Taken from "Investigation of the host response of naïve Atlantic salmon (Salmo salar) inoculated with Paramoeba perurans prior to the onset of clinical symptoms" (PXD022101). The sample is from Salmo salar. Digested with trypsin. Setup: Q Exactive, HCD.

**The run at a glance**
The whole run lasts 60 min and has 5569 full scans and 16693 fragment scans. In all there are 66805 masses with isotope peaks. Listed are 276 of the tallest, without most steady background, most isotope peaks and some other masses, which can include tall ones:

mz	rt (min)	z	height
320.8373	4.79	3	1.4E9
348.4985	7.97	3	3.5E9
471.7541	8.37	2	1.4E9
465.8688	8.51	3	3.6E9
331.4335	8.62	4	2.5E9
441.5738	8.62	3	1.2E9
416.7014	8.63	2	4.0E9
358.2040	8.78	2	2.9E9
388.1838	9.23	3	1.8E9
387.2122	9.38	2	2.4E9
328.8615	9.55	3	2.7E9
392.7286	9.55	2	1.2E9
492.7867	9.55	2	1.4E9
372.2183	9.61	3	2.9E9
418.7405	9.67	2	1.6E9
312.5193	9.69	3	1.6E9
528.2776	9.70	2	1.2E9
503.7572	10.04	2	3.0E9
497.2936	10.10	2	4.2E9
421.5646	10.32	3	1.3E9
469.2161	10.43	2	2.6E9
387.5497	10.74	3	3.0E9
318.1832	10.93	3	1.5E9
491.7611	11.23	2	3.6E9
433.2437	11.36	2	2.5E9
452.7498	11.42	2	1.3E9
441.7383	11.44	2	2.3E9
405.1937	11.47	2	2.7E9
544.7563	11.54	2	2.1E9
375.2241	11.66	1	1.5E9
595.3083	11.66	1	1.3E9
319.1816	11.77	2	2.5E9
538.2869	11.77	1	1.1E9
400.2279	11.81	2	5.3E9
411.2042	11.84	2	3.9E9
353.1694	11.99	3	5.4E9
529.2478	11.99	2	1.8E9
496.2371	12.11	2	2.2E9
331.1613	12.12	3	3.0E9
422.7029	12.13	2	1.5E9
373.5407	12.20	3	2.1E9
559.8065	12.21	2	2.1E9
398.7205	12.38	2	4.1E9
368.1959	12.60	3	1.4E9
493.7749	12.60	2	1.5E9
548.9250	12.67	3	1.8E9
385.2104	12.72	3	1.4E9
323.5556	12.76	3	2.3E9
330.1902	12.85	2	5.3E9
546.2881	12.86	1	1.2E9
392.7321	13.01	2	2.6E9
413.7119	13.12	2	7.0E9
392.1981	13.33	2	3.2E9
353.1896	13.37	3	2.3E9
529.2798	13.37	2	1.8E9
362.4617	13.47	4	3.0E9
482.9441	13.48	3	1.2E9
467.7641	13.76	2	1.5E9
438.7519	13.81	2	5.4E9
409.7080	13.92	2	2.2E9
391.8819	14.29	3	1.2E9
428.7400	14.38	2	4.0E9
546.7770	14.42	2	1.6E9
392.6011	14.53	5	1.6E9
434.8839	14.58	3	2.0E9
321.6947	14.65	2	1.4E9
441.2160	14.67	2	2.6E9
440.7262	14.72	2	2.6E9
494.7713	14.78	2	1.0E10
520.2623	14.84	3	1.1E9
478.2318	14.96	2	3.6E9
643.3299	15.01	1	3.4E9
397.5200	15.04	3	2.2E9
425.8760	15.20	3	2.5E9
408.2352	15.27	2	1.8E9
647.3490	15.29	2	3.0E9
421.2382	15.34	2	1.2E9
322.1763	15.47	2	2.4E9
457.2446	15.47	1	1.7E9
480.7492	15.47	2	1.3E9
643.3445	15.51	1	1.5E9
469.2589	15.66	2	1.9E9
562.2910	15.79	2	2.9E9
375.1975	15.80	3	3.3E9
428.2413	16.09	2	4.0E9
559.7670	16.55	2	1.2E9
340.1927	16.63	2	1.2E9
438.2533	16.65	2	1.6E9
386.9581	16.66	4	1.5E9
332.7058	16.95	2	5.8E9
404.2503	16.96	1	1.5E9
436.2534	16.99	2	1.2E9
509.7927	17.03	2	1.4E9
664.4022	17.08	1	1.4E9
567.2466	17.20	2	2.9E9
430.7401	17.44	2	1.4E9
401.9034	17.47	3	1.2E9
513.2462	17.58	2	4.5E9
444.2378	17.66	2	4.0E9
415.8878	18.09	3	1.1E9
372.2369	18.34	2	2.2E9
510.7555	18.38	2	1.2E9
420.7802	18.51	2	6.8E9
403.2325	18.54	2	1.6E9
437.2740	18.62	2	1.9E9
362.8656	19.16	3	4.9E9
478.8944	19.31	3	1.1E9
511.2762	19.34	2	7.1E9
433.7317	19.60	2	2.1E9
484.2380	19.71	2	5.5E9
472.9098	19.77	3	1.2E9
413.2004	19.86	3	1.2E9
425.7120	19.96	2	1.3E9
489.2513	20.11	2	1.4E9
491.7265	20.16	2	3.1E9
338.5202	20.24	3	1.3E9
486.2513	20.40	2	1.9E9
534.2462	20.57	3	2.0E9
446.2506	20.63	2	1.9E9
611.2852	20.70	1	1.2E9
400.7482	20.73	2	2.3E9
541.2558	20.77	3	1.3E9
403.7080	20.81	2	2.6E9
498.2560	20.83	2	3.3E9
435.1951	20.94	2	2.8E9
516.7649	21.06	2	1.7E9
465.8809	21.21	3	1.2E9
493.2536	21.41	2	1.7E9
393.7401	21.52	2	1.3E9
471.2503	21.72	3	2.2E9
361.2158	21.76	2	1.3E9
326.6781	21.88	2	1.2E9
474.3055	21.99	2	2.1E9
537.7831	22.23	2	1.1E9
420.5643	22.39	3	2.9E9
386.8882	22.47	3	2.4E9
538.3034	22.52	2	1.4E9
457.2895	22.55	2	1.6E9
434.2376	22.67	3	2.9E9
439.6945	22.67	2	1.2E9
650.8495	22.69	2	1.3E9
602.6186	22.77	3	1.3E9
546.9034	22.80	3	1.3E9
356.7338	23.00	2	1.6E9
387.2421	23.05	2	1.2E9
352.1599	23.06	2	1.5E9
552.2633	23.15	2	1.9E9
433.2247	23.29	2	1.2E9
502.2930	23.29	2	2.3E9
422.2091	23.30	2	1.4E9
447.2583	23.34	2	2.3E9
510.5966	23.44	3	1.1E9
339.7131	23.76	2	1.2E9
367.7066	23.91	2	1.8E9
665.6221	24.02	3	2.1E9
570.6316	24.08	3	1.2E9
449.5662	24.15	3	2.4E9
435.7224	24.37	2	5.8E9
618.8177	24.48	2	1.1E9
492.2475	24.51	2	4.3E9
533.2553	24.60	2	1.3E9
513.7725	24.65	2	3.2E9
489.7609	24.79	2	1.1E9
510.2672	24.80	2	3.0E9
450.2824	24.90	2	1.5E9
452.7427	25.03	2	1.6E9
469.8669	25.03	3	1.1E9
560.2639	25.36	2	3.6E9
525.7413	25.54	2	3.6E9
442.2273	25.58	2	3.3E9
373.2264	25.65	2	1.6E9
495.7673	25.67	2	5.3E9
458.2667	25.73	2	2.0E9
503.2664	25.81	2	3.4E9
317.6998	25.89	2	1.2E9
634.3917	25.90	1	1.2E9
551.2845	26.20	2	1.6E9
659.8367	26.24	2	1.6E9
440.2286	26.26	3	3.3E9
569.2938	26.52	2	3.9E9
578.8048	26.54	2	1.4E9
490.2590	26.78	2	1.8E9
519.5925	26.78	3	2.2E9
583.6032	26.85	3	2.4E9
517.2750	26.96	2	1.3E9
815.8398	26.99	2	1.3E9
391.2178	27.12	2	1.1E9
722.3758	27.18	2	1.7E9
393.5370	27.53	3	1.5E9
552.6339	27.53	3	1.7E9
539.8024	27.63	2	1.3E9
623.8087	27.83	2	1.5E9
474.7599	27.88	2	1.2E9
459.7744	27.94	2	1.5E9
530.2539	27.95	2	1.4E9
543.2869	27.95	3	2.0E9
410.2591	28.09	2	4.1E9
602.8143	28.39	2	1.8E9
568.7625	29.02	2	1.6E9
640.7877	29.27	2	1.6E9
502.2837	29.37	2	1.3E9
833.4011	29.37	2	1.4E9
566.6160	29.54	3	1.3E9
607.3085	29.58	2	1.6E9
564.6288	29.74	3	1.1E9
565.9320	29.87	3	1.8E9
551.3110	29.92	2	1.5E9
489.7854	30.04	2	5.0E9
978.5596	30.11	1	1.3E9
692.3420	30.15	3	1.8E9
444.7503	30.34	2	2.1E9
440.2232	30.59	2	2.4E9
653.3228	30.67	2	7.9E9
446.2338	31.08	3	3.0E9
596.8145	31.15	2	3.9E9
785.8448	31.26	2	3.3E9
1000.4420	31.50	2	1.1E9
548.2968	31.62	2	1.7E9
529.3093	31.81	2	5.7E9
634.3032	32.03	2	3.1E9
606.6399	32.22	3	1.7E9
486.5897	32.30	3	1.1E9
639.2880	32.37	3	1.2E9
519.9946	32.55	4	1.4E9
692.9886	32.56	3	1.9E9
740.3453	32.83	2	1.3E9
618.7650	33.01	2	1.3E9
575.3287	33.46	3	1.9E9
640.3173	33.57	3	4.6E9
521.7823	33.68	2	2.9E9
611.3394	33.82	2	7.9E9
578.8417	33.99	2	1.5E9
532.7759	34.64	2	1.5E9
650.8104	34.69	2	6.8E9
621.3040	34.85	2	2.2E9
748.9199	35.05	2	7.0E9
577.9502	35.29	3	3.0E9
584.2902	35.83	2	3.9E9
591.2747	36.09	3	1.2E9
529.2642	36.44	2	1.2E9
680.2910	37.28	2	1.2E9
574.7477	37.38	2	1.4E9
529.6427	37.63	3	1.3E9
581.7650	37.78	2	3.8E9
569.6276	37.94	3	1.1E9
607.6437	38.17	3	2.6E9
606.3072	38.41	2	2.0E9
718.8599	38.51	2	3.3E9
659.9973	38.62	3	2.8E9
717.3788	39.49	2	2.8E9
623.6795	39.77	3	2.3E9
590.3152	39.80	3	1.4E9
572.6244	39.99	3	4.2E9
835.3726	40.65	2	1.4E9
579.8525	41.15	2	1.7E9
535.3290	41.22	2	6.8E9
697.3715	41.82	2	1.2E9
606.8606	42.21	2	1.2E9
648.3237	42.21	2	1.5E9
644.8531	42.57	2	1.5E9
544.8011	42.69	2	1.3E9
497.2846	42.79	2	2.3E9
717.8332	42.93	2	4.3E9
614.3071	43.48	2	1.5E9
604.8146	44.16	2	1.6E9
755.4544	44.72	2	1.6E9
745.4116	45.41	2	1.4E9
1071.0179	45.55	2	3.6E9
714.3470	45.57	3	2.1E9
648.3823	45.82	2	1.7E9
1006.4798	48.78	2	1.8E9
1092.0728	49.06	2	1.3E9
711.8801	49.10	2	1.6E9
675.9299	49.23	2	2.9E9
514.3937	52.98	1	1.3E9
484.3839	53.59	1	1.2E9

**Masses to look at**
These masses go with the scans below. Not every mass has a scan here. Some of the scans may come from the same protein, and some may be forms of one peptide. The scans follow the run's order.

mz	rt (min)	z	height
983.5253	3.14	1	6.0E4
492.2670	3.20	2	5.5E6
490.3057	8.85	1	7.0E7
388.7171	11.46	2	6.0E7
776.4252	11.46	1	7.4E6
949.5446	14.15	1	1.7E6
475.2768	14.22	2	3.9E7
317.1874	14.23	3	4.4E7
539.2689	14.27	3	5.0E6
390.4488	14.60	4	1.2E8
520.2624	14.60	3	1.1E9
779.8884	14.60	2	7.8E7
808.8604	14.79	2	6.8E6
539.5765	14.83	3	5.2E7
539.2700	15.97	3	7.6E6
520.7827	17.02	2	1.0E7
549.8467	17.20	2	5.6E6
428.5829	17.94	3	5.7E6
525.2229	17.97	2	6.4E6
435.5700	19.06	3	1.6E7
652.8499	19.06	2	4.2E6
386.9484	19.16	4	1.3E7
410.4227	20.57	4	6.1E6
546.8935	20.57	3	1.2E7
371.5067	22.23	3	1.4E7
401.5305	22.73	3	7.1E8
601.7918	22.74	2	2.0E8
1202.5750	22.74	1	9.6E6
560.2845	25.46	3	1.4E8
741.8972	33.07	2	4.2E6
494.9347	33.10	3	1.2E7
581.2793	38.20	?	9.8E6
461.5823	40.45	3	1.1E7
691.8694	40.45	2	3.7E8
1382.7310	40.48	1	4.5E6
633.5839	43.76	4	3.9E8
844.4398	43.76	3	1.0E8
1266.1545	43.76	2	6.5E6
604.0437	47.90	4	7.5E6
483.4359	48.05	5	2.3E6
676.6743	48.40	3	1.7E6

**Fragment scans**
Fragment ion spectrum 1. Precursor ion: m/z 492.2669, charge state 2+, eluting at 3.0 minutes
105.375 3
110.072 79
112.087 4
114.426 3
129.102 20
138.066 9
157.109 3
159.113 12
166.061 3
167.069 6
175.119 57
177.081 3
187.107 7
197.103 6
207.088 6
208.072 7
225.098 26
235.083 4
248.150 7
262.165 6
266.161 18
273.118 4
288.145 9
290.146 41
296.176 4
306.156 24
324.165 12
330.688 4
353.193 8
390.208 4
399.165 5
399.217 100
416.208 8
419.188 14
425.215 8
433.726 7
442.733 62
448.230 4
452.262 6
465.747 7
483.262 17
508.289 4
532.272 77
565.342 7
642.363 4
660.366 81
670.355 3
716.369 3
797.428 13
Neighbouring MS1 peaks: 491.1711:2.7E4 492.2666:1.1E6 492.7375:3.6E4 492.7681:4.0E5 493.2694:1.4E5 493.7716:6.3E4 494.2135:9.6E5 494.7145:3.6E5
Marked peaks:
y1 +R: 175.119
y2 +D: 290.146
y3 +E: 419.188
y4 +L: 532.272
y5 +K: 660.366
y5 2+: 330.688
y6 +H: 797.428
y6 2+: 399.217
y7 2+ +S: 442.733
b2 +VS: 187.107
b3 +H: 324.165
b4 +K: 452.262
b5 +L: 565.342
y1-H2O: 157.109
y2-NH3: 273.118
y5-H2O: 642.363
y6-H2O 2+: 390.208
y7-H2O 2+: 433.726
b3-H2O: 306.156
a2: 159.113
parent-H2O 2+: 483.262
internal SH-CO: 197.103
internal SH-H2O: 207.088
internal SH: 225.098
internal HK: 266.161
internal SHK: 353.193
internal HKLE: 508.289
immonium H: 110.072
immonium R-NH3: 112.087
Proposed sequence: VSHKLEDR (very high)

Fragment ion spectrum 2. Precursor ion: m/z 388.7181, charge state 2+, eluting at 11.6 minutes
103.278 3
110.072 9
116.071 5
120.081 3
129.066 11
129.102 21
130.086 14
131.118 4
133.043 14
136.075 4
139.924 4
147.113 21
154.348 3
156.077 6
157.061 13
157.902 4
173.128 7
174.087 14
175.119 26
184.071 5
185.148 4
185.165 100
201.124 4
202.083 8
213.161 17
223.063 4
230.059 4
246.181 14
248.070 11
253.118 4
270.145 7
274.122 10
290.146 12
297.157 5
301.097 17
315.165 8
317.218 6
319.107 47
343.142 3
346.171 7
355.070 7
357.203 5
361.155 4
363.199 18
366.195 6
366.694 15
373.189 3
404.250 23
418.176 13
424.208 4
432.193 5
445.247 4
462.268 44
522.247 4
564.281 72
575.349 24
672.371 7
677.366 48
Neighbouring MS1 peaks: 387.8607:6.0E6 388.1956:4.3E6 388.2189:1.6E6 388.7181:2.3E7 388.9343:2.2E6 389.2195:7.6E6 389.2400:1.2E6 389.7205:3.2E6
Marked peaks:
y1 +K: 147.113
y2 +V: 246.181
y3 +A: 317.218
y4 +S: 404.250
y5 +C[+57.0215]: 564.281
y6 +L: 677.366
b2 +VL: 213.161
b3 +C[+57.0215]: 373.189
y1-H2O: 129.102
y1-NH3: 130.086
a2: 185.165
internal C[+57.0215]S-H2O: 230.059
internal C[+57.0215]S: 248.070
internal LC[+57.0215]: 274.122
internal C[+57.0215]SA-H2O: 301.097
internal C[+57.0215]SA: 319.107
internal LC[+57.0215]S-H2O: 343.142
internal LC[+57.0215]S: 361.155
internal C[+57.0215]SAV: 418.176
internal LC[+57.0215]SA: 432.193
immonium C(cam): 133.043
Proposed sequence: VLC[+57.0215]SAVK (high)

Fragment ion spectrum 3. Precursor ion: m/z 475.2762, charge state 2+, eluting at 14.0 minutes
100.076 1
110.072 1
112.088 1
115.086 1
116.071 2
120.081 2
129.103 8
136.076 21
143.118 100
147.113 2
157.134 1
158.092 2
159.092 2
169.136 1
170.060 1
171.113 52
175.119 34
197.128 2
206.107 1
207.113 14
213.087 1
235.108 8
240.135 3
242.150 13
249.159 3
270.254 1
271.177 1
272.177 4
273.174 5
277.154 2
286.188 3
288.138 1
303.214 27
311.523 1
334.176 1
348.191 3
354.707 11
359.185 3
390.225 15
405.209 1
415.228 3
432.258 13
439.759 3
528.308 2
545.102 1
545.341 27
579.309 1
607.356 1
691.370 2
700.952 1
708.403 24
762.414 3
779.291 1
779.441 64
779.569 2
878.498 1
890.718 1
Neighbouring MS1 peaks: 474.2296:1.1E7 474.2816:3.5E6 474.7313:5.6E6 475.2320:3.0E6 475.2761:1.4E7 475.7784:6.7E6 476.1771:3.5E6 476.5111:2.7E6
Marked peaks:
y1 +R: 175.119
y2 +K: 303.214
y3 +E: 432.258
y4 +L: 545.341
y4 2+: 273.174
y5 +Y: 708.403
y5 2+: 354.707
y6 +A: 779.441
y6 2+: 390.225
y7 2+ +V: 439.759
b2 +AV: 171.113
b3 +A: 242.150
y1-NH3: 158.092
y2-NH3: 286.188
y3-NH3: 415.228
y6-NH3: 762.414
a2: 143.118
internal AY-CO: 207.113
internal AY: 235.108
internal YL-CO: 249.159
internal YL: 277.154
internal VAY: 334.176
internal AYL: 348.191
immonium R-NH3: 112.088
immonium Y: 136.076
Proposed sequence: AVAYLEKR (very high)

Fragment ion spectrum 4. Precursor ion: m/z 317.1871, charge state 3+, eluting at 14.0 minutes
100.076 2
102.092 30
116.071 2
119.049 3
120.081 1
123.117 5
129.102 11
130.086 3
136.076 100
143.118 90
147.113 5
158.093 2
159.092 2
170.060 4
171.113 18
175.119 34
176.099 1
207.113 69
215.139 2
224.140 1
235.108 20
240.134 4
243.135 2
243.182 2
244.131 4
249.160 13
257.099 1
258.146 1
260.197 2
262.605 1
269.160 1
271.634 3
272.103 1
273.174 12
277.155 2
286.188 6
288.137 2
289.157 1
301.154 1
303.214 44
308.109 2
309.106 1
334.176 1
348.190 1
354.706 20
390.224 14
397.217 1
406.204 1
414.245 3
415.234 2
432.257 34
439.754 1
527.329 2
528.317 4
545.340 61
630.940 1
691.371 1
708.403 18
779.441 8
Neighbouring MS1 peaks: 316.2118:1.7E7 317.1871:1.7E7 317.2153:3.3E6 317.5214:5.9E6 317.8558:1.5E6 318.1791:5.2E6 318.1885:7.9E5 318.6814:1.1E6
The same neutral mass as scan 3, at another charge and at about the same time. The peaks in common include scan 3's y3, y4, y4 2+, y5, y5 2+, y6, y6 2+ and y7 2+.
Marked peaks:
y1 +R: 175.119
y2 +K: 303.214
y3 +E: 432.257
y4 +L: 545.340
y4 2+: 273.174
y5 +Y: 708.403
y5 2+: 354.706
y6 +A: 779.441
y6 2+: 390.224
y7 2+ +V: 439.754
b2 +AV: 171.113
y1-NH3: 158.093
y2-NH3: 286.188
y3-H2O: 414.245
y3-NH3: 415.234
y4-H2O: 527.329
y4-NH3: 528.317
y5-NH3: 691.371
b3-H2O: 224.140
a2: 143.118
internal AY-CO: 207.113
internal LE-CO: 215.139
internal AY: 235.108
internal EK-H2O: 240.134
internal LE: 243.135
internal YL-CO: 249.160
internal EK: 258.146
internal YL: 277.155
internal VAY: 334.176
internal AYL: 348.190
immonium Y: 136.076
Proposed sequence: AVAYLEKR (very high)

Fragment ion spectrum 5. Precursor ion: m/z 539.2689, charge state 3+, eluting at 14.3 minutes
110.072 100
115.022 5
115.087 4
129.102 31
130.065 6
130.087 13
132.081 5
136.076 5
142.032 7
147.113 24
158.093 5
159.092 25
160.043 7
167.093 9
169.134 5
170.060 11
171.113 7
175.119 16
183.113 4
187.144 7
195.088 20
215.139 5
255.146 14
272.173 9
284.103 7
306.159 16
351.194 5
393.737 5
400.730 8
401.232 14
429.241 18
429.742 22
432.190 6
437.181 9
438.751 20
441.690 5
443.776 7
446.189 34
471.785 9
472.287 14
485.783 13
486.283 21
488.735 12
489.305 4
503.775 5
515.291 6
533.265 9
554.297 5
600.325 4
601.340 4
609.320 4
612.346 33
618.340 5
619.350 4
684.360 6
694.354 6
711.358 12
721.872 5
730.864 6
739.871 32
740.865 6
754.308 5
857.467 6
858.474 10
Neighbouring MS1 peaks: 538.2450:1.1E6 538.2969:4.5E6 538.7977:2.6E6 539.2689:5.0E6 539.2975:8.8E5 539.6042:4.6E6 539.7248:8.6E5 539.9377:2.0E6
Marked peaks:
y1 +R: 175.119
y2 +P: 272.173
y5 +SGV: 515.291
y6 +P: 612.346
y9 2+ +SH[+57.0215]I: 503.775
y10 2+ +T: 554.297
y13 2+ +GEQ: 711.358
y14 2+ +G: 739.871
b2 +HG: 195.088
b8 2+: 446.189
y1-NH3: 158.093
y2-NH3: 255.146
y11-H2O 2+: 609.320
y14-H2O 2+: 730.864
b8-H2O 2+: 437.181
a2: 167.093
parent-H2O 3+: 533.265
immonium H: 110.072
Proposed sequence: HGGEQTSH[+57.0215]IPSGVPR (moderate)

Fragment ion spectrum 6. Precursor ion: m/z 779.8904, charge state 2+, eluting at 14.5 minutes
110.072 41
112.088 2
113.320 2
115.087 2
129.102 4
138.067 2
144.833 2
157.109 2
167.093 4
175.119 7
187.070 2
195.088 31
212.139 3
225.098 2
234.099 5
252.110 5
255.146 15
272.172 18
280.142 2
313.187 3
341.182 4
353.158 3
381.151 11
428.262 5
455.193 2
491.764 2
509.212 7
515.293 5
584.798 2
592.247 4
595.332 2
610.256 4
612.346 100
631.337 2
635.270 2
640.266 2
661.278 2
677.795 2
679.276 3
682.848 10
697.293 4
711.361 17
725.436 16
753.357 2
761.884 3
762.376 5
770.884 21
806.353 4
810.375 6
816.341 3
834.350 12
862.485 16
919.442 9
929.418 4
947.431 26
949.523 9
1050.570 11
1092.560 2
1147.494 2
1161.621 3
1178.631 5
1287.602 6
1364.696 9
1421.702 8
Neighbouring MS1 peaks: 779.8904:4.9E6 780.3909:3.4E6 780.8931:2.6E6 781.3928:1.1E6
Marked peaks:
y1 +R: 175.119
y2 +P: 272.172
y4 +GV: 428.262
y5 +S: 515.293
y6 +P: 612.346
y7 +I: 725.436
y8 +H: 862.485
y9 +S: 949.523
y10 +T: 1050.570
y11 +Q: 1178.631
y13 +GE: 1364.696
y13 2+: 682.848
y14 +G: 1421.702
y14 2+: 711.361
b2 +HG: 195.088
b3 +G: 252.110
b4 +E: 381.151
b5 +Q: 509.212
b6 +T: 610.256
b7 +S: 697.293
b8 +H: 834.350
b9 +I: 947.431
b13: 1287.602
y1-H2O: 157.109
y2-NH3: 255.146
b3-H2O: 234.099
b6-H2O: 592.247
b7-H2O: 679.276
b8-H2O: 816.341
b9-H2O: 929.418
a2: 167.093
a4: 353.158
a8: 806.353
a9: 919.442
parent-H2O 2+: 770.884
internal GE: 187.070
internal SH: 225.098
internal PSGV: 341.182
immonium H: 110.072
immonium R-NH3: 112.088
Proposed sequence: HGGEQTSHIPSGVPR (very high)

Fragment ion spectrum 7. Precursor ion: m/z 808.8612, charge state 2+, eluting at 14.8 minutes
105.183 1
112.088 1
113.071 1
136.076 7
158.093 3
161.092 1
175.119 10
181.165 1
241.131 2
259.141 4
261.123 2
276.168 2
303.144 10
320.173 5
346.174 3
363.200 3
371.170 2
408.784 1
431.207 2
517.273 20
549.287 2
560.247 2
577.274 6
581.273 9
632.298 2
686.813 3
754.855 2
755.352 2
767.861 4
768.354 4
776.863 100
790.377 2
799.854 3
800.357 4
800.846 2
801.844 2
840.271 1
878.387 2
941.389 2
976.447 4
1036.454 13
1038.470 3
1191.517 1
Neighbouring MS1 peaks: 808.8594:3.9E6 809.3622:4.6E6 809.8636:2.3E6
Marked peaks:
y1 +R: 175.119
y2 +T: 276.168
y3 +S: 363.200
y5 +AM[+15.9949]: 581.273
y8 +NMD: 941.389
b2 +YR: 320.173
b4 +QE: 577.274
b8: 1036.454
y1-NH3: 158.093
y2-NH3: 259.141
y3-NH3: 346.174
y5-CH4SO: 517.273
y6-CH4SO: 632.298
b2-NH3: 303.144
b3-NH3: 431.207
b4-NH3: 560.247
parent-CH4SO 2+: 776.863
parent-H2O 2+: 799.854
parent-NH3 2+: 800.357
immonium R-NH3: 112.088
immonium Y: 136.076
Proposed sequence: YRQEVNMDAM[+15.9949]STR (very high)

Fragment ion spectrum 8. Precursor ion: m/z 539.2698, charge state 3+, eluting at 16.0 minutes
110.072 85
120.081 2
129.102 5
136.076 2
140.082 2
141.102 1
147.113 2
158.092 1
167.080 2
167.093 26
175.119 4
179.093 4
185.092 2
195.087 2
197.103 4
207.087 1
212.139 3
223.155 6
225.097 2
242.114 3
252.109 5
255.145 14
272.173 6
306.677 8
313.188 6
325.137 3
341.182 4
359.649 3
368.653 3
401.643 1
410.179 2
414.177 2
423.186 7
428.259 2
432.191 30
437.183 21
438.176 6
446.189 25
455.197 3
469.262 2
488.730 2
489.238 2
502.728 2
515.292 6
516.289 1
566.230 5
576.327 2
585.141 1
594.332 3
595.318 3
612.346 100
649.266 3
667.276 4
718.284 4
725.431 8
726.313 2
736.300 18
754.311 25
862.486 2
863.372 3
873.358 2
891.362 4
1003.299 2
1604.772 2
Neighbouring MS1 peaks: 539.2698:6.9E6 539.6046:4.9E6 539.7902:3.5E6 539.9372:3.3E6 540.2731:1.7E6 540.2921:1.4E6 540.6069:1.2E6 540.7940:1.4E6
Marked peaks:
y1 +R: 175.119
y2 +P: 272.173
y4 +GV: 428.259
y5 +S: 515.292
y6 +P: 612.346
y6 2+: 306.677
y7 +I: 725.431
y8 +H: 862.486
b2 +H[+57.0215]G: 252.109
b4 +GE: 438.176
b5 +Q: 566.230
b6 +T: 667.276
b7 +S: 754.311
b8 +H: 891.362
b8 2+: 446.189
b9 2+ +I: 502.728
y1-NH3: 158.092
y2-NH3: 255.145
y6-H2O: 594.332
y6-NH3: 595.318
b6-H2O: 649.266
b6-H2O 2+: 325.137
b7-H2O: 736.300
b7-H2O 2+: 368.653
b8-H2O: 873.358
b8-H2O 2+: 437.183
a1: 167.093
a4: 410.179
a7: 726.313
a8: 863.372
internal PS-H2O: 167.080
internal PS: 185.092
internal SH-CO: 197.103
internal SH-H2O: 207.087
internal SH: 225.097
internal PSG: 242.114
internal PSGV: 341.182
immonium H: 110.072
Proposed sequence: H[+57.0215]GGEQTSHIPSGVPR (low) / [+57.0215]-HGGEQTSHIPSGVPR (very low)

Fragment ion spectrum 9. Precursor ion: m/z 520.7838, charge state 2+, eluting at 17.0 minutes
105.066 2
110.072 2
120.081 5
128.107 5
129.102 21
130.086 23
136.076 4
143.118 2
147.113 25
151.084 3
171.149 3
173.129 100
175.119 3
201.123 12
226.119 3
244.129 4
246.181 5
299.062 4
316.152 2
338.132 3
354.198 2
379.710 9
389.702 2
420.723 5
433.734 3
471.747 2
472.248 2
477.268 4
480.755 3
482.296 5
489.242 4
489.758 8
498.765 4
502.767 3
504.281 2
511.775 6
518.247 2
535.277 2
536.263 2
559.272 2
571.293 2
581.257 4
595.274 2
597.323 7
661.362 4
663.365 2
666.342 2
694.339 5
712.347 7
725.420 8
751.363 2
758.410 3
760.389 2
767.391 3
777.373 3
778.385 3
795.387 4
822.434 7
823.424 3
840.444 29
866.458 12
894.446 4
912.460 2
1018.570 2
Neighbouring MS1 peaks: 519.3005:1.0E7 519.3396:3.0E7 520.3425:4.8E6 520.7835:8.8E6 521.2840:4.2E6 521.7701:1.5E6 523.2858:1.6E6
Marked peaks: none
Proposed sequence: no reliable match

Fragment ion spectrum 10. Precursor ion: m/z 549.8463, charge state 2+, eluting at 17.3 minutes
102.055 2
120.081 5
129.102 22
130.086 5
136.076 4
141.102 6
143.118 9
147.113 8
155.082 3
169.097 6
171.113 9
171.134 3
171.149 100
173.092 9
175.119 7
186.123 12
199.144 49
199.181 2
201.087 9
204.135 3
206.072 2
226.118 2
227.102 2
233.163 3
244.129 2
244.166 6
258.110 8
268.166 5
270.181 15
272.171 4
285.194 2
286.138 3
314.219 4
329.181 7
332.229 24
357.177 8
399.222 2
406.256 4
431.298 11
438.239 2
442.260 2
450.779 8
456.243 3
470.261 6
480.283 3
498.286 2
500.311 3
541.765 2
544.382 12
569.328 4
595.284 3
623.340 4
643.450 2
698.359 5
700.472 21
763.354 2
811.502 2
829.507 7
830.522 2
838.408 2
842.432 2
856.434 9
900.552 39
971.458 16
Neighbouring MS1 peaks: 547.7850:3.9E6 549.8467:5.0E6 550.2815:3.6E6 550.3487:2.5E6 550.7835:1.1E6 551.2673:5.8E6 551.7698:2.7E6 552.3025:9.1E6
Marked peaks:
y1 +K: 147.113
y2 +K[+57.0215]: 332.229
y3 +V: 431.298
y4 +L: 544.382
y5 +V: 643.450
y6 +G: 700.472
y7 +E: 829.507
y8 +A: 900.552
y8 2+: 450.779
y9 2+ +V: 500.311
b2 +VV: 199.144
b3 +A: 270.181
b4 +E: 399.222
b5 +G: 456.243
y1-H2O: 129.102
y1-NH3: 130.086
y2-H2O: 314.219
y7-H2O: 811.502
y7-H2O 2+: 406.256
b5-H2O: 438.239
a2: 171.149
internal VA-CO: 143.118
internal VA: 171.113
internal AE-CO: 173.092
internal AE: 201.087
internal AEG: 258.110
internal VK[+57.0215]: 285.194
internal EGV: 286.138
internal VAEG: 357.177
immonium E: 102.055
Proposed sequence: VVAEGVLVK[+57.0215]K (moderate)

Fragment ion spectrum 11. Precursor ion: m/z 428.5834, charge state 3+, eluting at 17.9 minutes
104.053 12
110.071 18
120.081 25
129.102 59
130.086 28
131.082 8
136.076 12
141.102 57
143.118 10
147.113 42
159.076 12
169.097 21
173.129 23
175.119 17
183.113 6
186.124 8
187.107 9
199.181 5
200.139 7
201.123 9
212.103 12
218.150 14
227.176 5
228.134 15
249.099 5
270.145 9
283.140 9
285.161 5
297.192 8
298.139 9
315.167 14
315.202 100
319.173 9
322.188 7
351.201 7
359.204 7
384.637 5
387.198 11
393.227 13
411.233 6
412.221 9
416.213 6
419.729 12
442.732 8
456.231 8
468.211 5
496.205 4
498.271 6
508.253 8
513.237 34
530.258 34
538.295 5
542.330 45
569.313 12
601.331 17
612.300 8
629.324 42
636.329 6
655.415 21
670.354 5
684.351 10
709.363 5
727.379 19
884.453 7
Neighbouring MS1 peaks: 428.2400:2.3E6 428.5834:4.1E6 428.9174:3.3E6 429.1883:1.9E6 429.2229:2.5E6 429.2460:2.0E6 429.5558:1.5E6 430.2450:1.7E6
Marked peaks:
y1 +K: 147.113
y2 +A: 218.150
y3 +P: 315.202
y5 +LN: 542.330
y6 +L: 655.415
b1 +[+57.0215]-K: 186.124
b2 +E: 315.167
b3 +T: 416.213
b4 +N: 530.258
b5 +V: 629.324
b10 2+: 569.313
y1-H2O: 129.102
y1-NH3: 130.086
y2-H2O: 200.139
y2-NH3: 201.123
y3-H2O: 297.192
y4-H2O: 411.233
y4-NH3: 412.221
b2-NH3: 298.139
b4-NH3: 513.237
b5-NH3: 612.300
a5: 601.331
internal PA-CO: 141.102
internal PA: 169.097
internal LL-CO: 199.181
internal NP: 212.103
internal LL: 227.176
internal LN: 228.134
internal NPA: 283.140
Proposed sequence: [+57.0215]-KETNVLLNPAK (moderate) / K[+57.0215]ETNVLLNPAK (very low)

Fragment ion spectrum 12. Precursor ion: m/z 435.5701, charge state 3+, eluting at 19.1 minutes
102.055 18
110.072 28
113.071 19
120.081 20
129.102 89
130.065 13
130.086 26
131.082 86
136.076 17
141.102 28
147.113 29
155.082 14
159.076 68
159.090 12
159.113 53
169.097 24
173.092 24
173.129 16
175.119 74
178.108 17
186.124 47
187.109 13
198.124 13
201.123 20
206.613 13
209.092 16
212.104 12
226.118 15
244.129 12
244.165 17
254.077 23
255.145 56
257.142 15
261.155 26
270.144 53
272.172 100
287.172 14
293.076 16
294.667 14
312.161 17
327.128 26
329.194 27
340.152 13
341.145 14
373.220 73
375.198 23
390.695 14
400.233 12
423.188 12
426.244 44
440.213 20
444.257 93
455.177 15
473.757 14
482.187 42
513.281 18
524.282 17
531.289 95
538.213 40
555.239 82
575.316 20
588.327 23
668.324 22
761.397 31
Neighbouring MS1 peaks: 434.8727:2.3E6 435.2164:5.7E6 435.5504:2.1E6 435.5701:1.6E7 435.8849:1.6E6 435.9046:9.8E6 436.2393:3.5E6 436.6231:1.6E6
Marked peaks:
y1 +K: 147.113
y2 +N: 261.155
y2 2+: 131.082
y3 +N: 375.198
y5 +SI: 575.316
y6 +W: 761.397
y7 2+ +K[+57.0215]: 473.757
y8 2+ +T: 524.282
b2 +AS: 159.076
y1-H2O: 129.102
y1-NH3: 130.086
y2-NH3: 244.129
immonium W: 159.090
Proposed sequence: ASVTK[+57.0215]WSINNK (high)

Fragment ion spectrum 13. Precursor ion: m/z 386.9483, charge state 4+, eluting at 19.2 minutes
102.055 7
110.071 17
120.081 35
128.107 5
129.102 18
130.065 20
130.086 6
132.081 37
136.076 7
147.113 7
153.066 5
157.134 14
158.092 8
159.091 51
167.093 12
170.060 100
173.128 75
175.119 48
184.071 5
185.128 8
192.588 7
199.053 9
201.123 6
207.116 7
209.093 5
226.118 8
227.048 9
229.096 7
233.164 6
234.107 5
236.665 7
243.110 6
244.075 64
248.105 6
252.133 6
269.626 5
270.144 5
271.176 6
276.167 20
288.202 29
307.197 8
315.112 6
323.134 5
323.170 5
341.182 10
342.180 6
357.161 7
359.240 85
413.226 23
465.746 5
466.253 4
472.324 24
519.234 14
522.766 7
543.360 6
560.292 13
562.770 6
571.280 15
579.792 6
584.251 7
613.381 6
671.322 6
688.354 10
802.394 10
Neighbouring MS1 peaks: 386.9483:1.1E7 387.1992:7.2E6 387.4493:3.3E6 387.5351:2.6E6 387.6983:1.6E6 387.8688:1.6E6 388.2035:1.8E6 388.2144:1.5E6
Marked peaks:
y1 +R: 175.119
y2 +T: 276.167
y3 +H: 413.226
y3 2+: 207.116
y4 +F: 560.292
y5 +Q: 688.354
y6 +N: 802.394
y7 2+ +K: 465.746
y8 2+ +N: 522.766
y9 2+ +N: 579.792
y1-NH3: 158.092
y5-NH3: 671.322
y9-NH3 2+: 571.280
immonium H: 110.071
immonium F: 120.081
immonium W: 159.091
Proposed sequence: WSINNKNQFHTR (very high)

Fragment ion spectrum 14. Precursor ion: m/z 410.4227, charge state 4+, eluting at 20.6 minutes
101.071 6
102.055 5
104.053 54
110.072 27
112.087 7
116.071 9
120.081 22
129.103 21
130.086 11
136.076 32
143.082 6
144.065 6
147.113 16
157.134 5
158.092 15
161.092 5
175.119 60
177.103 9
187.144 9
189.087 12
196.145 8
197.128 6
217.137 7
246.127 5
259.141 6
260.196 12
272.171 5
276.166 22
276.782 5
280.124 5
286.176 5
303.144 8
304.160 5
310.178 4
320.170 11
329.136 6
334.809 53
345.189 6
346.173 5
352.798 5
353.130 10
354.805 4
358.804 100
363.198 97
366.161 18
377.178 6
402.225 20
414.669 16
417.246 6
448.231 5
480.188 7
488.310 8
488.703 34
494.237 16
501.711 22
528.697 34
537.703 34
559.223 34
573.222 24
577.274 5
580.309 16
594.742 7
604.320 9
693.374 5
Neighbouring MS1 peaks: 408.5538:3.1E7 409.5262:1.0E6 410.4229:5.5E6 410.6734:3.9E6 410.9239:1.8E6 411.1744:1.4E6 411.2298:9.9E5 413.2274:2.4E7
Compared with scan 7, the neutral mass is about 21.95 Da heavier. Recurring here: that scan's b2, y1, y2 and y3.
Marked peaks:
y1 +R: 175.119
y2 +T: 276.166
y3 +S: 363.198
y4 +M: 494.237
b2 +YR: 320.170
b3 +Q: 448.231
b6 2+ +E[+37.9469]VN: 414.669
b7 2+ +M: 480.188
b8 2+ +D: 537.703
b9 2+ +A: 573.222
y1-NH3: 158.092
y2-NH3: 259.141
y3-H2O: 345.189
y3-NH3: 346.173
b2-NH3: 303.144
b8-H2O 2+: 528.697
internal ST-CO: 161.092
internal ST: 189.087
immonium Q: 101.071
immonium M: 104.053
immonium R-NH3: 112.087
immonium Y: 136.076
Proposed sequence: YRQEVNMDAMSTR with a calcium ion in place of two protons (+37.947 Da); the site is not settled (high)

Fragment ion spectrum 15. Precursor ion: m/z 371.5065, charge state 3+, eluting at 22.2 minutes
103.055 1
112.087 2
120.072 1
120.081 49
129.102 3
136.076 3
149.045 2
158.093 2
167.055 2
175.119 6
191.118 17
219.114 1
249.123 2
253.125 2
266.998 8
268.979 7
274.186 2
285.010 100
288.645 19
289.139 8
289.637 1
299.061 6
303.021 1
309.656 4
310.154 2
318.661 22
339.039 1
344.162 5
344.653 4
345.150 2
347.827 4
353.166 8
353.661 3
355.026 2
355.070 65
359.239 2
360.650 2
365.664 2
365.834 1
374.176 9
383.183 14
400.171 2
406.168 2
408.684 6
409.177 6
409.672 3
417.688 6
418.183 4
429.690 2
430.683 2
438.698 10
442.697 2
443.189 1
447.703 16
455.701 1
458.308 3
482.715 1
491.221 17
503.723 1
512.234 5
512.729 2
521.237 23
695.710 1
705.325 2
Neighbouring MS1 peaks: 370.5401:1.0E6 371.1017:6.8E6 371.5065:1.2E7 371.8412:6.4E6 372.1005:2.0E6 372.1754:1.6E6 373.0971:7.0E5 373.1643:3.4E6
Marked peaks:
y1 +R: 175.119
y2 +V: 274.186
y7 2+: 383.183
y8 2+ +E: 447.703
y9 2+ +F: 521.237
y9 3+: 347.827
b2 +AF: 219.114
y1-NH3: 158.093
y7-H2O 2+: 374.176
y8-H2O 2+: 438.698
y9-H2O 2+: 512.234
y9-NH3 2+: 512.729
a2: 191.118
parent-NH3 3+: 365.834
immonium R-NH3: 112.087
immonium F: 120.081
Proposed sequence: AFEEAGPVVR plus a calcium ion in place of two protons (+37.947 Da), site not determined (high)

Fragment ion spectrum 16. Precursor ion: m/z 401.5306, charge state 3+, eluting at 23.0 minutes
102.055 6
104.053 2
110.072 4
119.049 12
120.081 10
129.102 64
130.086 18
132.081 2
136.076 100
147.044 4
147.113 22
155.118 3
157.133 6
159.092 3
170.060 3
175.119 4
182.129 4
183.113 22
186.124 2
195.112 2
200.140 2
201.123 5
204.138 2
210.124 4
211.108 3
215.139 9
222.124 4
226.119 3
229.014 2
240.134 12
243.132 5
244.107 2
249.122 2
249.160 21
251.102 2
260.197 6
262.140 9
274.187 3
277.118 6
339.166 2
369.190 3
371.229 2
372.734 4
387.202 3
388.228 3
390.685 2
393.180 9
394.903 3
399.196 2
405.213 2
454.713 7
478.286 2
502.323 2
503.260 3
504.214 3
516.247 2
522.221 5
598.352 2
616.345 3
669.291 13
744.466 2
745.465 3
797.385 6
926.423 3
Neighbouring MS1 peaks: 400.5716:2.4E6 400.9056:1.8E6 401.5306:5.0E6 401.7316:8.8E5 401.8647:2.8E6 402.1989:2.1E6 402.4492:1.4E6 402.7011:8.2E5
Marked peaks:
y1 +K: 147.113
y2 +D: 262.140
y3 +M: 393.180
y4 +E: 522.221
y5 +F: 669.291
y6 +K: 797.385
y6 2+: 399.196
y7 +E: 926.423
y1-H2O: 129.102
y1-NH3: 130.086
y4-H2O: 504.214
y6-NH3 2+: 390.685
y7-H2O 2+: 454.713
a2: 249.160
internal IE-CO: 215.139
internal IE: 243.132
internal FE-CO: 249.122
internal FE: 277.118
internal IEK: 371.229
internal EKF-H2O: 387.202
internal EKF: 405.213
immonium E: 102.055
immonium M: 104.053
immonium F: 120.081
immonium Y: 136.076
Proposed sequence: YIEKFEMDK (very high)

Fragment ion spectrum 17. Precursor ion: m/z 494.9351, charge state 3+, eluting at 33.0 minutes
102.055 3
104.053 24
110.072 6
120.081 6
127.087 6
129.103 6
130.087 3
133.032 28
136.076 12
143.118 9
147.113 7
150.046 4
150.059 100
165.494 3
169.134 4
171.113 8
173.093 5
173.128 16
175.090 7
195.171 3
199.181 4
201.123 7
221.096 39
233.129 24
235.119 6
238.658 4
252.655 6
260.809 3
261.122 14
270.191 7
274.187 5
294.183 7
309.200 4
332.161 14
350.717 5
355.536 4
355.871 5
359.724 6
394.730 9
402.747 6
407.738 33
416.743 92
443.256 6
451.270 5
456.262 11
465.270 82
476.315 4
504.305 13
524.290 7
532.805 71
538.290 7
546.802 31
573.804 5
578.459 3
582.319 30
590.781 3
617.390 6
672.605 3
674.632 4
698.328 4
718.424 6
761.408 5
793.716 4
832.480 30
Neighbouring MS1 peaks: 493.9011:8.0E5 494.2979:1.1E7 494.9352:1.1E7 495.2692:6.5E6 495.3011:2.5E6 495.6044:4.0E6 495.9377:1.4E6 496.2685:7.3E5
Marked peaks:
y1 +M: 150.059
y2 +A: 221.096
b2 +RL: 270.191
b4 +PH: 504.305
b4 2+: 252.655
b5 +L: 617.390
b5 2+: 309.200
b6 2+ +T: 359.724
b7 +N: 832.480
b7 2+: 416.743
b8 2+ +P: 465.270
b9 2+ +Y: 546.802
b10 2+ +A: 582.319
b2-NH3 2+: 127.087
b6-H2O 2+: 350.717
b7-H2O 2+: 407.738
b8-H2O 2+: 456.262
b9-NH3 2+: 538.290
b10-NH3 2+: 573.804
internal AV-CO: 143.118
internal AV: 171.113
internal PY-CO: 233.129
internal PH: 235.119
internal PY: 261.122
internal PYA: 332.161
immonium M: 104.053
immonium H: 110.072
immonium Y: 136.076
Proposed sequence: RLPHLTNPYAVAM (very high)

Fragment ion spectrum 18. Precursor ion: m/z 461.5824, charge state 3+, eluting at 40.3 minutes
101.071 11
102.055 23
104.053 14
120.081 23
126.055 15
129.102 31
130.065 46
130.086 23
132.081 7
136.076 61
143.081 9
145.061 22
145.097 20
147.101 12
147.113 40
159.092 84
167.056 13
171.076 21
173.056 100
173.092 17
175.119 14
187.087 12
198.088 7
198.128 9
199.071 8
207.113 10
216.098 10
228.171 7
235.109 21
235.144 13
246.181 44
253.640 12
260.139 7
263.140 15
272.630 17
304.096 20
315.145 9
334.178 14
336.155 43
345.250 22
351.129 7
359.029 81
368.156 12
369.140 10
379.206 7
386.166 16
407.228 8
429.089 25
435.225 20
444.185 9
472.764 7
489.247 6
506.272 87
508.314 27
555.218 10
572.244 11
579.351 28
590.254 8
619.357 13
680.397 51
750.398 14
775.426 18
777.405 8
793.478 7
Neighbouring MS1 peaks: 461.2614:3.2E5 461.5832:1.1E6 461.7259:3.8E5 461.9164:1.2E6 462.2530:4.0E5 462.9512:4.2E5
Marked peaks:
y1 +K: 147.113
y2 +V: 246.181
y3 +V: 345.250
y4 +Y: 508.314
y5 +A: 579.351
y6 +T: 680.397
y7 +L: 793.478
b2 +QS: 216.098
b5 +STW: 590.254
y1-H2O: 129.102
y1-NH3: 130.086
y2-H2O: 228.171
b2-H2O: 198.088
b2-NH3: 199.071
b4-H2O: 386.166
b5-H2O: 572.244
a1: 101.071
internal AYV: 334.178
internal TAY: 336.155
internal TAYV: 435.225
immonium Y: 136.076
immonium W: 159.092
Proposed sequence: QSSTWLTAYVVK (very high)

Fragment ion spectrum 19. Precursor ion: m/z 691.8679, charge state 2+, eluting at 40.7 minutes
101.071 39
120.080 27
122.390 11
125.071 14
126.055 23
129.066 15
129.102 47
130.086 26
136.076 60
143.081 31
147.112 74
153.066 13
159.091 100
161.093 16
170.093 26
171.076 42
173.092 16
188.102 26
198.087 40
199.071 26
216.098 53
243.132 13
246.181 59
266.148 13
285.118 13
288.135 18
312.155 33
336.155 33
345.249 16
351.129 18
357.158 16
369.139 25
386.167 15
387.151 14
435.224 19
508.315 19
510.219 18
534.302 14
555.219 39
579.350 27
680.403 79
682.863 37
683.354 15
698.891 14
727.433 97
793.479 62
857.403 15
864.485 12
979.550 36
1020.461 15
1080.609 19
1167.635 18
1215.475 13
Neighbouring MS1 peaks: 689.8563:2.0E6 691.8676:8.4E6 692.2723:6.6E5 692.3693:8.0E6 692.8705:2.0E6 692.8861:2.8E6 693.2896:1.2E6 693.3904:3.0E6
Same neutral mass as scan 18, at another charge and at about the same time. Shared peaks include scan 18's b2, y1, y2, y3, y4, y5, y6 and y7.
Marked peaks:
y1 +K: 147.112
y2 +V: 246.181
y3 +V: 345.249
y4 +Y: 508.315
y5 +A: 579.350
y6 +T: 680.403
y7 +L: 793.479
y8 +W: 979.550
y9 +T: 1080.609
y10 +S: 1167.635
b2 +QS: 216.098
y1-H2O: 129.102
y1-NH3: 130.086
b2-H2O: 198.087
b2-NH3: 199.071
b3-H2O: 285.118
b4-H2O: 386.167
b4-NH3: 387.151
a1: 101.071
a2: 188.102
parent-H2O 2+: 682.863
parent-NH3 2+: 683.354
internal TA: 173.092
internal TW: 288.135
internal TAY: 336.155
internal TAYV: 435.224
immonium Y: 136.076
immonium W: 159.091
Proposed sequence: QSSTWLTAYVVK (very high)

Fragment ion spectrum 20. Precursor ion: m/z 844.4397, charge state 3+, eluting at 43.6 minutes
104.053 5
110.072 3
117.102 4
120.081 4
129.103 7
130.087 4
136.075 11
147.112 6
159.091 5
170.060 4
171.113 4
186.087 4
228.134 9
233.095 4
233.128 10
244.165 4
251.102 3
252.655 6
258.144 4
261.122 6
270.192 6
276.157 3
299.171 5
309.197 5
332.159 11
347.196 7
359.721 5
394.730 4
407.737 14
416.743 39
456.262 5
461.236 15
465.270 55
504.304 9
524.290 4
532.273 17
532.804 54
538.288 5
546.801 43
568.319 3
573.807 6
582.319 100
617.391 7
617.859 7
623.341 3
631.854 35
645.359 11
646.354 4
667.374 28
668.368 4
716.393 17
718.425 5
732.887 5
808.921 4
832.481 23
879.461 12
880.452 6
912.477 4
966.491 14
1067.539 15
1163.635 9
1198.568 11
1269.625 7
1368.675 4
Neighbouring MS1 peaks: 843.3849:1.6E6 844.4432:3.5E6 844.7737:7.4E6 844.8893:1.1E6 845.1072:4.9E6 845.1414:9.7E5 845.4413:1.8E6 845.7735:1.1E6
Relative to scan 17, the neutral mass is about 1048.51 Da heavier. The peaks in common include that scan's b5, b5 2+, b6 2+, b7, b7 2+, b8 2+, b9 2+ and b10 2+. Shifted by that mass: that scan's y1 to 1198.568 (y11 here), y2 to 1269.625 (y12 here).
Marked peaks:
y1 +K: 147.112
y2 +E: 276.157
y3 +A: 347.196
y4 +N: 461.236
y5 +A: 532.273
y6 +L: 645.359
y7 +A: 716.393
y8 +Y: 879.461
y9 +S: 966.491
y10 +T: 1067.539
y11 +M: 1198.568
y12 +A: 1269.625
y13 +V: 1368.675
b2 +RL: 270.192
b4 +PH: 504.304
b4 2+: 252.655
b5 +L: 617.391
b5 2+: 309.197
b6 +T: 718.425
b6 2+: 359.721
b7 +N: 832.481
b7 2+: 416.743
b8 2+ +P: 465.270
b9 2+ +Y: 546.801
b10 +A: 1163.635
b10 2+: 582.319
b11 2+ +V: 631.854
b12 2+ +A: 667.374
b13 2+ +M: 732.887
y1-H2O: 129.103
y1-NH3: 130.087
y2-H2O: 258.144
b7-H2O 2+: 407.737
b8-H2O 2+: 456.262
b9-NH3 2+: 538.288
b10-NH3 2+: 573.807
b11-NH3 2+: 623.341
internal AV: 171.113
internal AN: 186.087
internal MT: 233.095
internal PY-CO: 233.128
internal SY: 251.102
internal PY: 261.122
internal LAN: 299.171
internal PYA: 332.159
immonium M: 104.053
immonium H: 110.072
immonium Y: 136.075
Proposed sequence: RLPHLTNPYAVAMTSYALANAEK (very high)

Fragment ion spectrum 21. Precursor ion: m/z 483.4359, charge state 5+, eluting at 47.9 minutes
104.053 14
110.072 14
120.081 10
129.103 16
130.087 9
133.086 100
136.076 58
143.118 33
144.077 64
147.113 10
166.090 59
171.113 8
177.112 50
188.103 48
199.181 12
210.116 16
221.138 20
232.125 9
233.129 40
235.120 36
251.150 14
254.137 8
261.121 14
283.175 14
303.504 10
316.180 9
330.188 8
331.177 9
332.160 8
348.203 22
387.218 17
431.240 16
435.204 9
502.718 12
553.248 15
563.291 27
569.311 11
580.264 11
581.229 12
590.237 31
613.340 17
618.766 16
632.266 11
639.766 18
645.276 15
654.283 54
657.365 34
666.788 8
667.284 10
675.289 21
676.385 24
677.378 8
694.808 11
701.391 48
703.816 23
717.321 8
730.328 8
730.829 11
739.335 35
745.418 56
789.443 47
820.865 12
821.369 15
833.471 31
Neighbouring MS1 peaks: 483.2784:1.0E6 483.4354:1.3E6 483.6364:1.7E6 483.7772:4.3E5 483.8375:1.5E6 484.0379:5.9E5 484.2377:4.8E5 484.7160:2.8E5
Marked peaks:
y1 +K: 147.113
y9 2+: 502.718
y10 2+ +T: 553.248
y11 2+ +M: 618.766
y12 2+ +A: 654.283
y13 2+ +V: 703.816
y14 2+ +A: 739.335
y15 2+ +Y: 820.865
b3 +LPH: 348.203
b6 +LTN: 676.385
b7 2+ +P: 387.218
y1-H2O: 129.103
y1-NH3: 130.087
y12-H2O 2+: 645.276
y13-H2O 2+: 694.808
y14-H2O 2+: 730.328
y14-NH3 2+: 730.829
b3-H2O: 330.188
internal PYA: 332.160
internal PHLTN: 563.291
immonium M: 104.053
immonium H: 110.072
immonium Y: 136.076
y15 2+ isotope: 821.369
Proposed sequence: LPHLTNPYAVAMTSYALANAEK with a calcium ion in place of two protons (+37.947 Da) (unlocalised) (low)

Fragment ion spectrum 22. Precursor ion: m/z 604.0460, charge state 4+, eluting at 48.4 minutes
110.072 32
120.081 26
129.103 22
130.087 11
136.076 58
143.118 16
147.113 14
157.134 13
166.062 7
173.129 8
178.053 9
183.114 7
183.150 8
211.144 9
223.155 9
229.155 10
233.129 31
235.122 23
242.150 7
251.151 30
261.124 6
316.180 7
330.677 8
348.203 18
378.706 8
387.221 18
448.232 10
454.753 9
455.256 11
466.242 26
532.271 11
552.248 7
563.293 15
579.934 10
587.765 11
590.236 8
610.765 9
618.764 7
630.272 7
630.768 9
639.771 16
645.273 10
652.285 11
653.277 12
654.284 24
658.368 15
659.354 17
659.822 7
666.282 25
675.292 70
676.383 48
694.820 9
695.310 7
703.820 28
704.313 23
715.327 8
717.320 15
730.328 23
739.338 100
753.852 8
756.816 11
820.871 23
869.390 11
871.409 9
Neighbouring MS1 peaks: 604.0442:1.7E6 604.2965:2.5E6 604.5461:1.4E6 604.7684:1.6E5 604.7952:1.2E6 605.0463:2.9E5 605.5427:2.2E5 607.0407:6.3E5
Marked peaks:
y1 +K: 147.113
y11 2+: 618.764
y12 2+ +A: 654.284
y13 2+ +V: 703.820
y14 2+ +A: 739.338
y15 2+ +Y: 820.871
y16 2+ +P: 869.390
b2 +LP: 211.144
b3 +H: 348.203
b6 +LTN: 676.383
b7 2+ +P: 387.221
y1-H2O: 129.103
y1-NH3: 130.087
y6-NH3: 666.282
y12-H2O 2+: 645.273
y13-H2O 2+: 694.820
y13-NH3 2+: 695.310
y14-H2O 2+: 730.328
b6-H2O: 658.368
b6-NH3: 659.354
b7-NH3 2+: 378.706
a2: 183.150
internal HL-CO: 223.155
internal PY-CO: 233.129
internal AVA: 242.150
internal HL: 251.151
internal PY: 261.124
internal HLTN: 466.242
internal PHLTN: 563.293
immonium H: 110.072
immonium Y: 136.076
Proposed sequence: LPHLTNPYAVAMTSYALANAEK with a potassium ion in place of a proton (+37.956 Da) (unlocalised) (low)

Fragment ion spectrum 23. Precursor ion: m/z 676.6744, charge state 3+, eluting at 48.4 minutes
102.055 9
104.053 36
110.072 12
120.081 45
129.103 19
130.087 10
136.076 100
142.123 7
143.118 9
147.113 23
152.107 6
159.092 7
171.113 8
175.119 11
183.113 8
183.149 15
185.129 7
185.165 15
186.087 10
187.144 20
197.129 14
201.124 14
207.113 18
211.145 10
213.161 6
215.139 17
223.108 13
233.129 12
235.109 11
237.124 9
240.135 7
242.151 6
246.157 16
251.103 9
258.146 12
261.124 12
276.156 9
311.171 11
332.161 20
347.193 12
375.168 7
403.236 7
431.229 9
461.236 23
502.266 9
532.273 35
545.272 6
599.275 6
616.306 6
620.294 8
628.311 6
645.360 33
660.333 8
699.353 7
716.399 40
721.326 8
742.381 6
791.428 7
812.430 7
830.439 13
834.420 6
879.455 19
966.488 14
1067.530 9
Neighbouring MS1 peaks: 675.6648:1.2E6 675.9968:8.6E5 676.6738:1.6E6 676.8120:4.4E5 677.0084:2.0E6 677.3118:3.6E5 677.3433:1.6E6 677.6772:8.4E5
Against scan 20, this peptide measures about 503.30 Da lighter. The peaks in common include scan 20's y3, y4, y5, y6, y7, y8, y9 and y10. Shifted by that mass: that scan's b10 to 660.333 (b6 here).
Marked peaks:
y1 +K: 147.113
y2 +E: 276.156
y3 +A: 347.193
y4 +N: 461.236
y5 +A: 532.273
y6 +L: 645.360
y7 +A: 716.399
y8 +Y: 879.455
y9 +S: 966.488
y10 +T: 1067.530
b2 +LT: 215.139
b6: 660.333
b8 +VA: 830.439
y1-H2O: 129.103
y1-NH3: 130.087
y2-H2O: 258.146
y8-H2O 2+: 431.229
b2-H2O: 197.129
b3-H2O: 311.171
b7-NH3: 742.381
b8-H2O: 812.430
a2: 187.144
internal AV-CO: 143.118
internal AV: 171.113
internal AL: 185.129
internal AN: 186.087
internal YA-CO: 207.113
internal SY-CO: 223.108
internal PY-CO: 233.129
internal YA: 235.109
internal AVA: 242.151
internal SY: 251.103
internal PY: 261.124
internal PYA: 332.161
internal NPY: 375.168
internal PYAVA: 502.266
immonium E: 102.055
immonium M: 104.053
immonium Y: 136.076
Proposed sequence: LTNPYAVAMTSYALANAEK (very high)

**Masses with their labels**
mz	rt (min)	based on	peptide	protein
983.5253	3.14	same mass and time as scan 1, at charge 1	VSHKLEDR	Complement C3 (A0A1S3QRL5)
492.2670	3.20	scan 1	VSHKLEDR	Complement C3 (A0A1S3QRL5)
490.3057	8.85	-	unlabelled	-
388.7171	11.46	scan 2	VLC[+57.0215]SAVK	Complement C3 (A0A1S3QRL5)
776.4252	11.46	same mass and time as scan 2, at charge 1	VLC[+57.0215]SAVK	Complement C3 (A0A1S3QRL5)
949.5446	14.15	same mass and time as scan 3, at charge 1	AVAYLEKR	Complement C3 (A0A1S3QRL5)
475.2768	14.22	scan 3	AVAYLEKR	Complement C3 (A0A1S3QRL5)
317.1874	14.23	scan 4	AVAYLEKR	Complement C3 (A0A1S3QRL5)
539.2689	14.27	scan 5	HGGEQTSH[+57.0215]IPSGVPR (uncertain)	Complement C3 (A0A1S3QRL5), if the peptide is right
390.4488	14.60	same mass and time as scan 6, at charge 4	HGGEQTSHIPSGVPR	Complement C3 (A0A1S3QRL5)
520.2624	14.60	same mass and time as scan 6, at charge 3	HGGEQTSHIPSGVPR	Complement C3 (A0A1S3QRL5)
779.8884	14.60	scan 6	HGGEQTSHIPSGVPR	Complement C3 (A0A1S3QRL5)
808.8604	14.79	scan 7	YRQEVNMDAM[+15.9949]STR	Complement C3 (A0A1S3QRL5)
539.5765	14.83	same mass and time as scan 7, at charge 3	YRQEVNMDAM[+15.9949]STR	Complement C3 (A0A1S3QRL5)
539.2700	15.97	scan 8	H[+57.0215]GGEQTSHIPSGVPR (only a guess)	Complement C3 (A0A1S3QRL5), if the peptide is right
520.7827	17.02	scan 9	unlabelled	-
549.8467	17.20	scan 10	VVAEGVLVK[+57.0215]K (uncertain)	Complement C3 (A0A1S3QRL5), if the peptide is right
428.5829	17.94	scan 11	[+57.0215]-KETNVLLNPAK (site uncertain)	Complement C3 (A0A1S3QRL5)
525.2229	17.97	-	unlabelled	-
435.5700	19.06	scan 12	ASVTK[+57.0215]WSINNK	Complement C3 (A0A1S3QRL5)
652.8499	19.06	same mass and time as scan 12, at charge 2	ASVTK[+57.0215]WSINNK	Complement C3 (A0A1S3QRL5)
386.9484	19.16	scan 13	WSINNKNQFHTR	Complement C3 (A0A1S3QRL5)
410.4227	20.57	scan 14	YRQEVNMDAMSTR with a calcium ion in place of two protons (+37.947 Da); the site is not settled	Complement C3 (A0A1S3QRL5)
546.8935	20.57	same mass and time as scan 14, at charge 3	YRQEVNMDAMSTR with a calcium ion in place of two protons (+37.947 Da) (unlocalised)	Complement C3 (A0A1S3QRL5)
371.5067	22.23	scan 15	AFEEAGPVVR and a calcium ion in place of two protons (+37.947 Da), position not fixed by the fragments	Complement C3 (A0A1S3QRL5)
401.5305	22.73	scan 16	YIEKFEMDK	Complement C3 (A0A1S3QRL5)
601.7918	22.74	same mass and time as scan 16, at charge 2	YIEKFEMDK	Complement C3 (A0A1S3QRL5)
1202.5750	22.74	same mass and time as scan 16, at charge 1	YIEKFEMDK	Complement C3 (A0A1S3QRL5)
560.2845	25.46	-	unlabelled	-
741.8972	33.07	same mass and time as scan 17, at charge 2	RLPHLTNPYAVAM	Complement C3 (A0A1S3QRL5)
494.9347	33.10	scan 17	RLPHLTNPYAVAM	Complement C3 (A0A1S3QRL5)
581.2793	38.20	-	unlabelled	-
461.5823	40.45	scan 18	QSSTWLTAYVVK	Complement C3 (A0A1S3QRL5)
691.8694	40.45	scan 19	QSSTWLTAYVVK	Complement C3 (A0A1S3QRL5)
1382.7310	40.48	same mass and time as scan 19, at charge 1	QSSTWLTAYVVK	Complement C3 (A0A1S3QRL5)
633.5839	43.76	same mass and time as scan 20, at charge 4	RLPHLTNPYAVAMTSYALANAEK	Complement C3 (A0A1S3QRL5)
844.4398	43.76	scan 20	RLPHLTNPYAVAMTSYALANAEK	Complement C3 (A0A1S3QRL5)
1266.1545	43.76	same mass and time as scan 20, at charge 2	RLPHLTNPYAVAMTSYALANAEK	Complement C3 (A0A1S3QRL5)
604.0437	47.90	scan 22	LPHLTNPYAVAMTSYALANAEK with a potassium ion in place of a proton (+37.956 Da); the site is not settled (only a guess)	Complement C3 (A0A1S3QRL5), if the peptide is right
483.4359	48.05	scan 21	LPHLTNPYAVAMTSYALANAEK with a calcium ion in place of two protons (+37.947 Da) (unlocalised) (only a guess)	Complement C3 (A0A1S3QRL5), if the peptide is right
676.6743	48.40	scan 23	LTNPYAVAMTSYALANAEK	Complement C3 (A0A1S3QRL5)

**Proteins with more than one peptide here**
- Scans 1, 2, 3, 4, 6, 7, 11, 12, 13, 14, 15, 16, 17, 18, 19, 20 and 23: 14 peptides of Complement C3 (LOC106595495, A0A1S3QRL5). These scans cover residues 886-898, 944-969, 1075-1086, 1101-1107, 1173-1202, 1244-1253, 1303-1319, 1428-1436 and 1451-1458 of its 1664 residues. Scans 5, 8, 10, 21 and 22 may belong here too.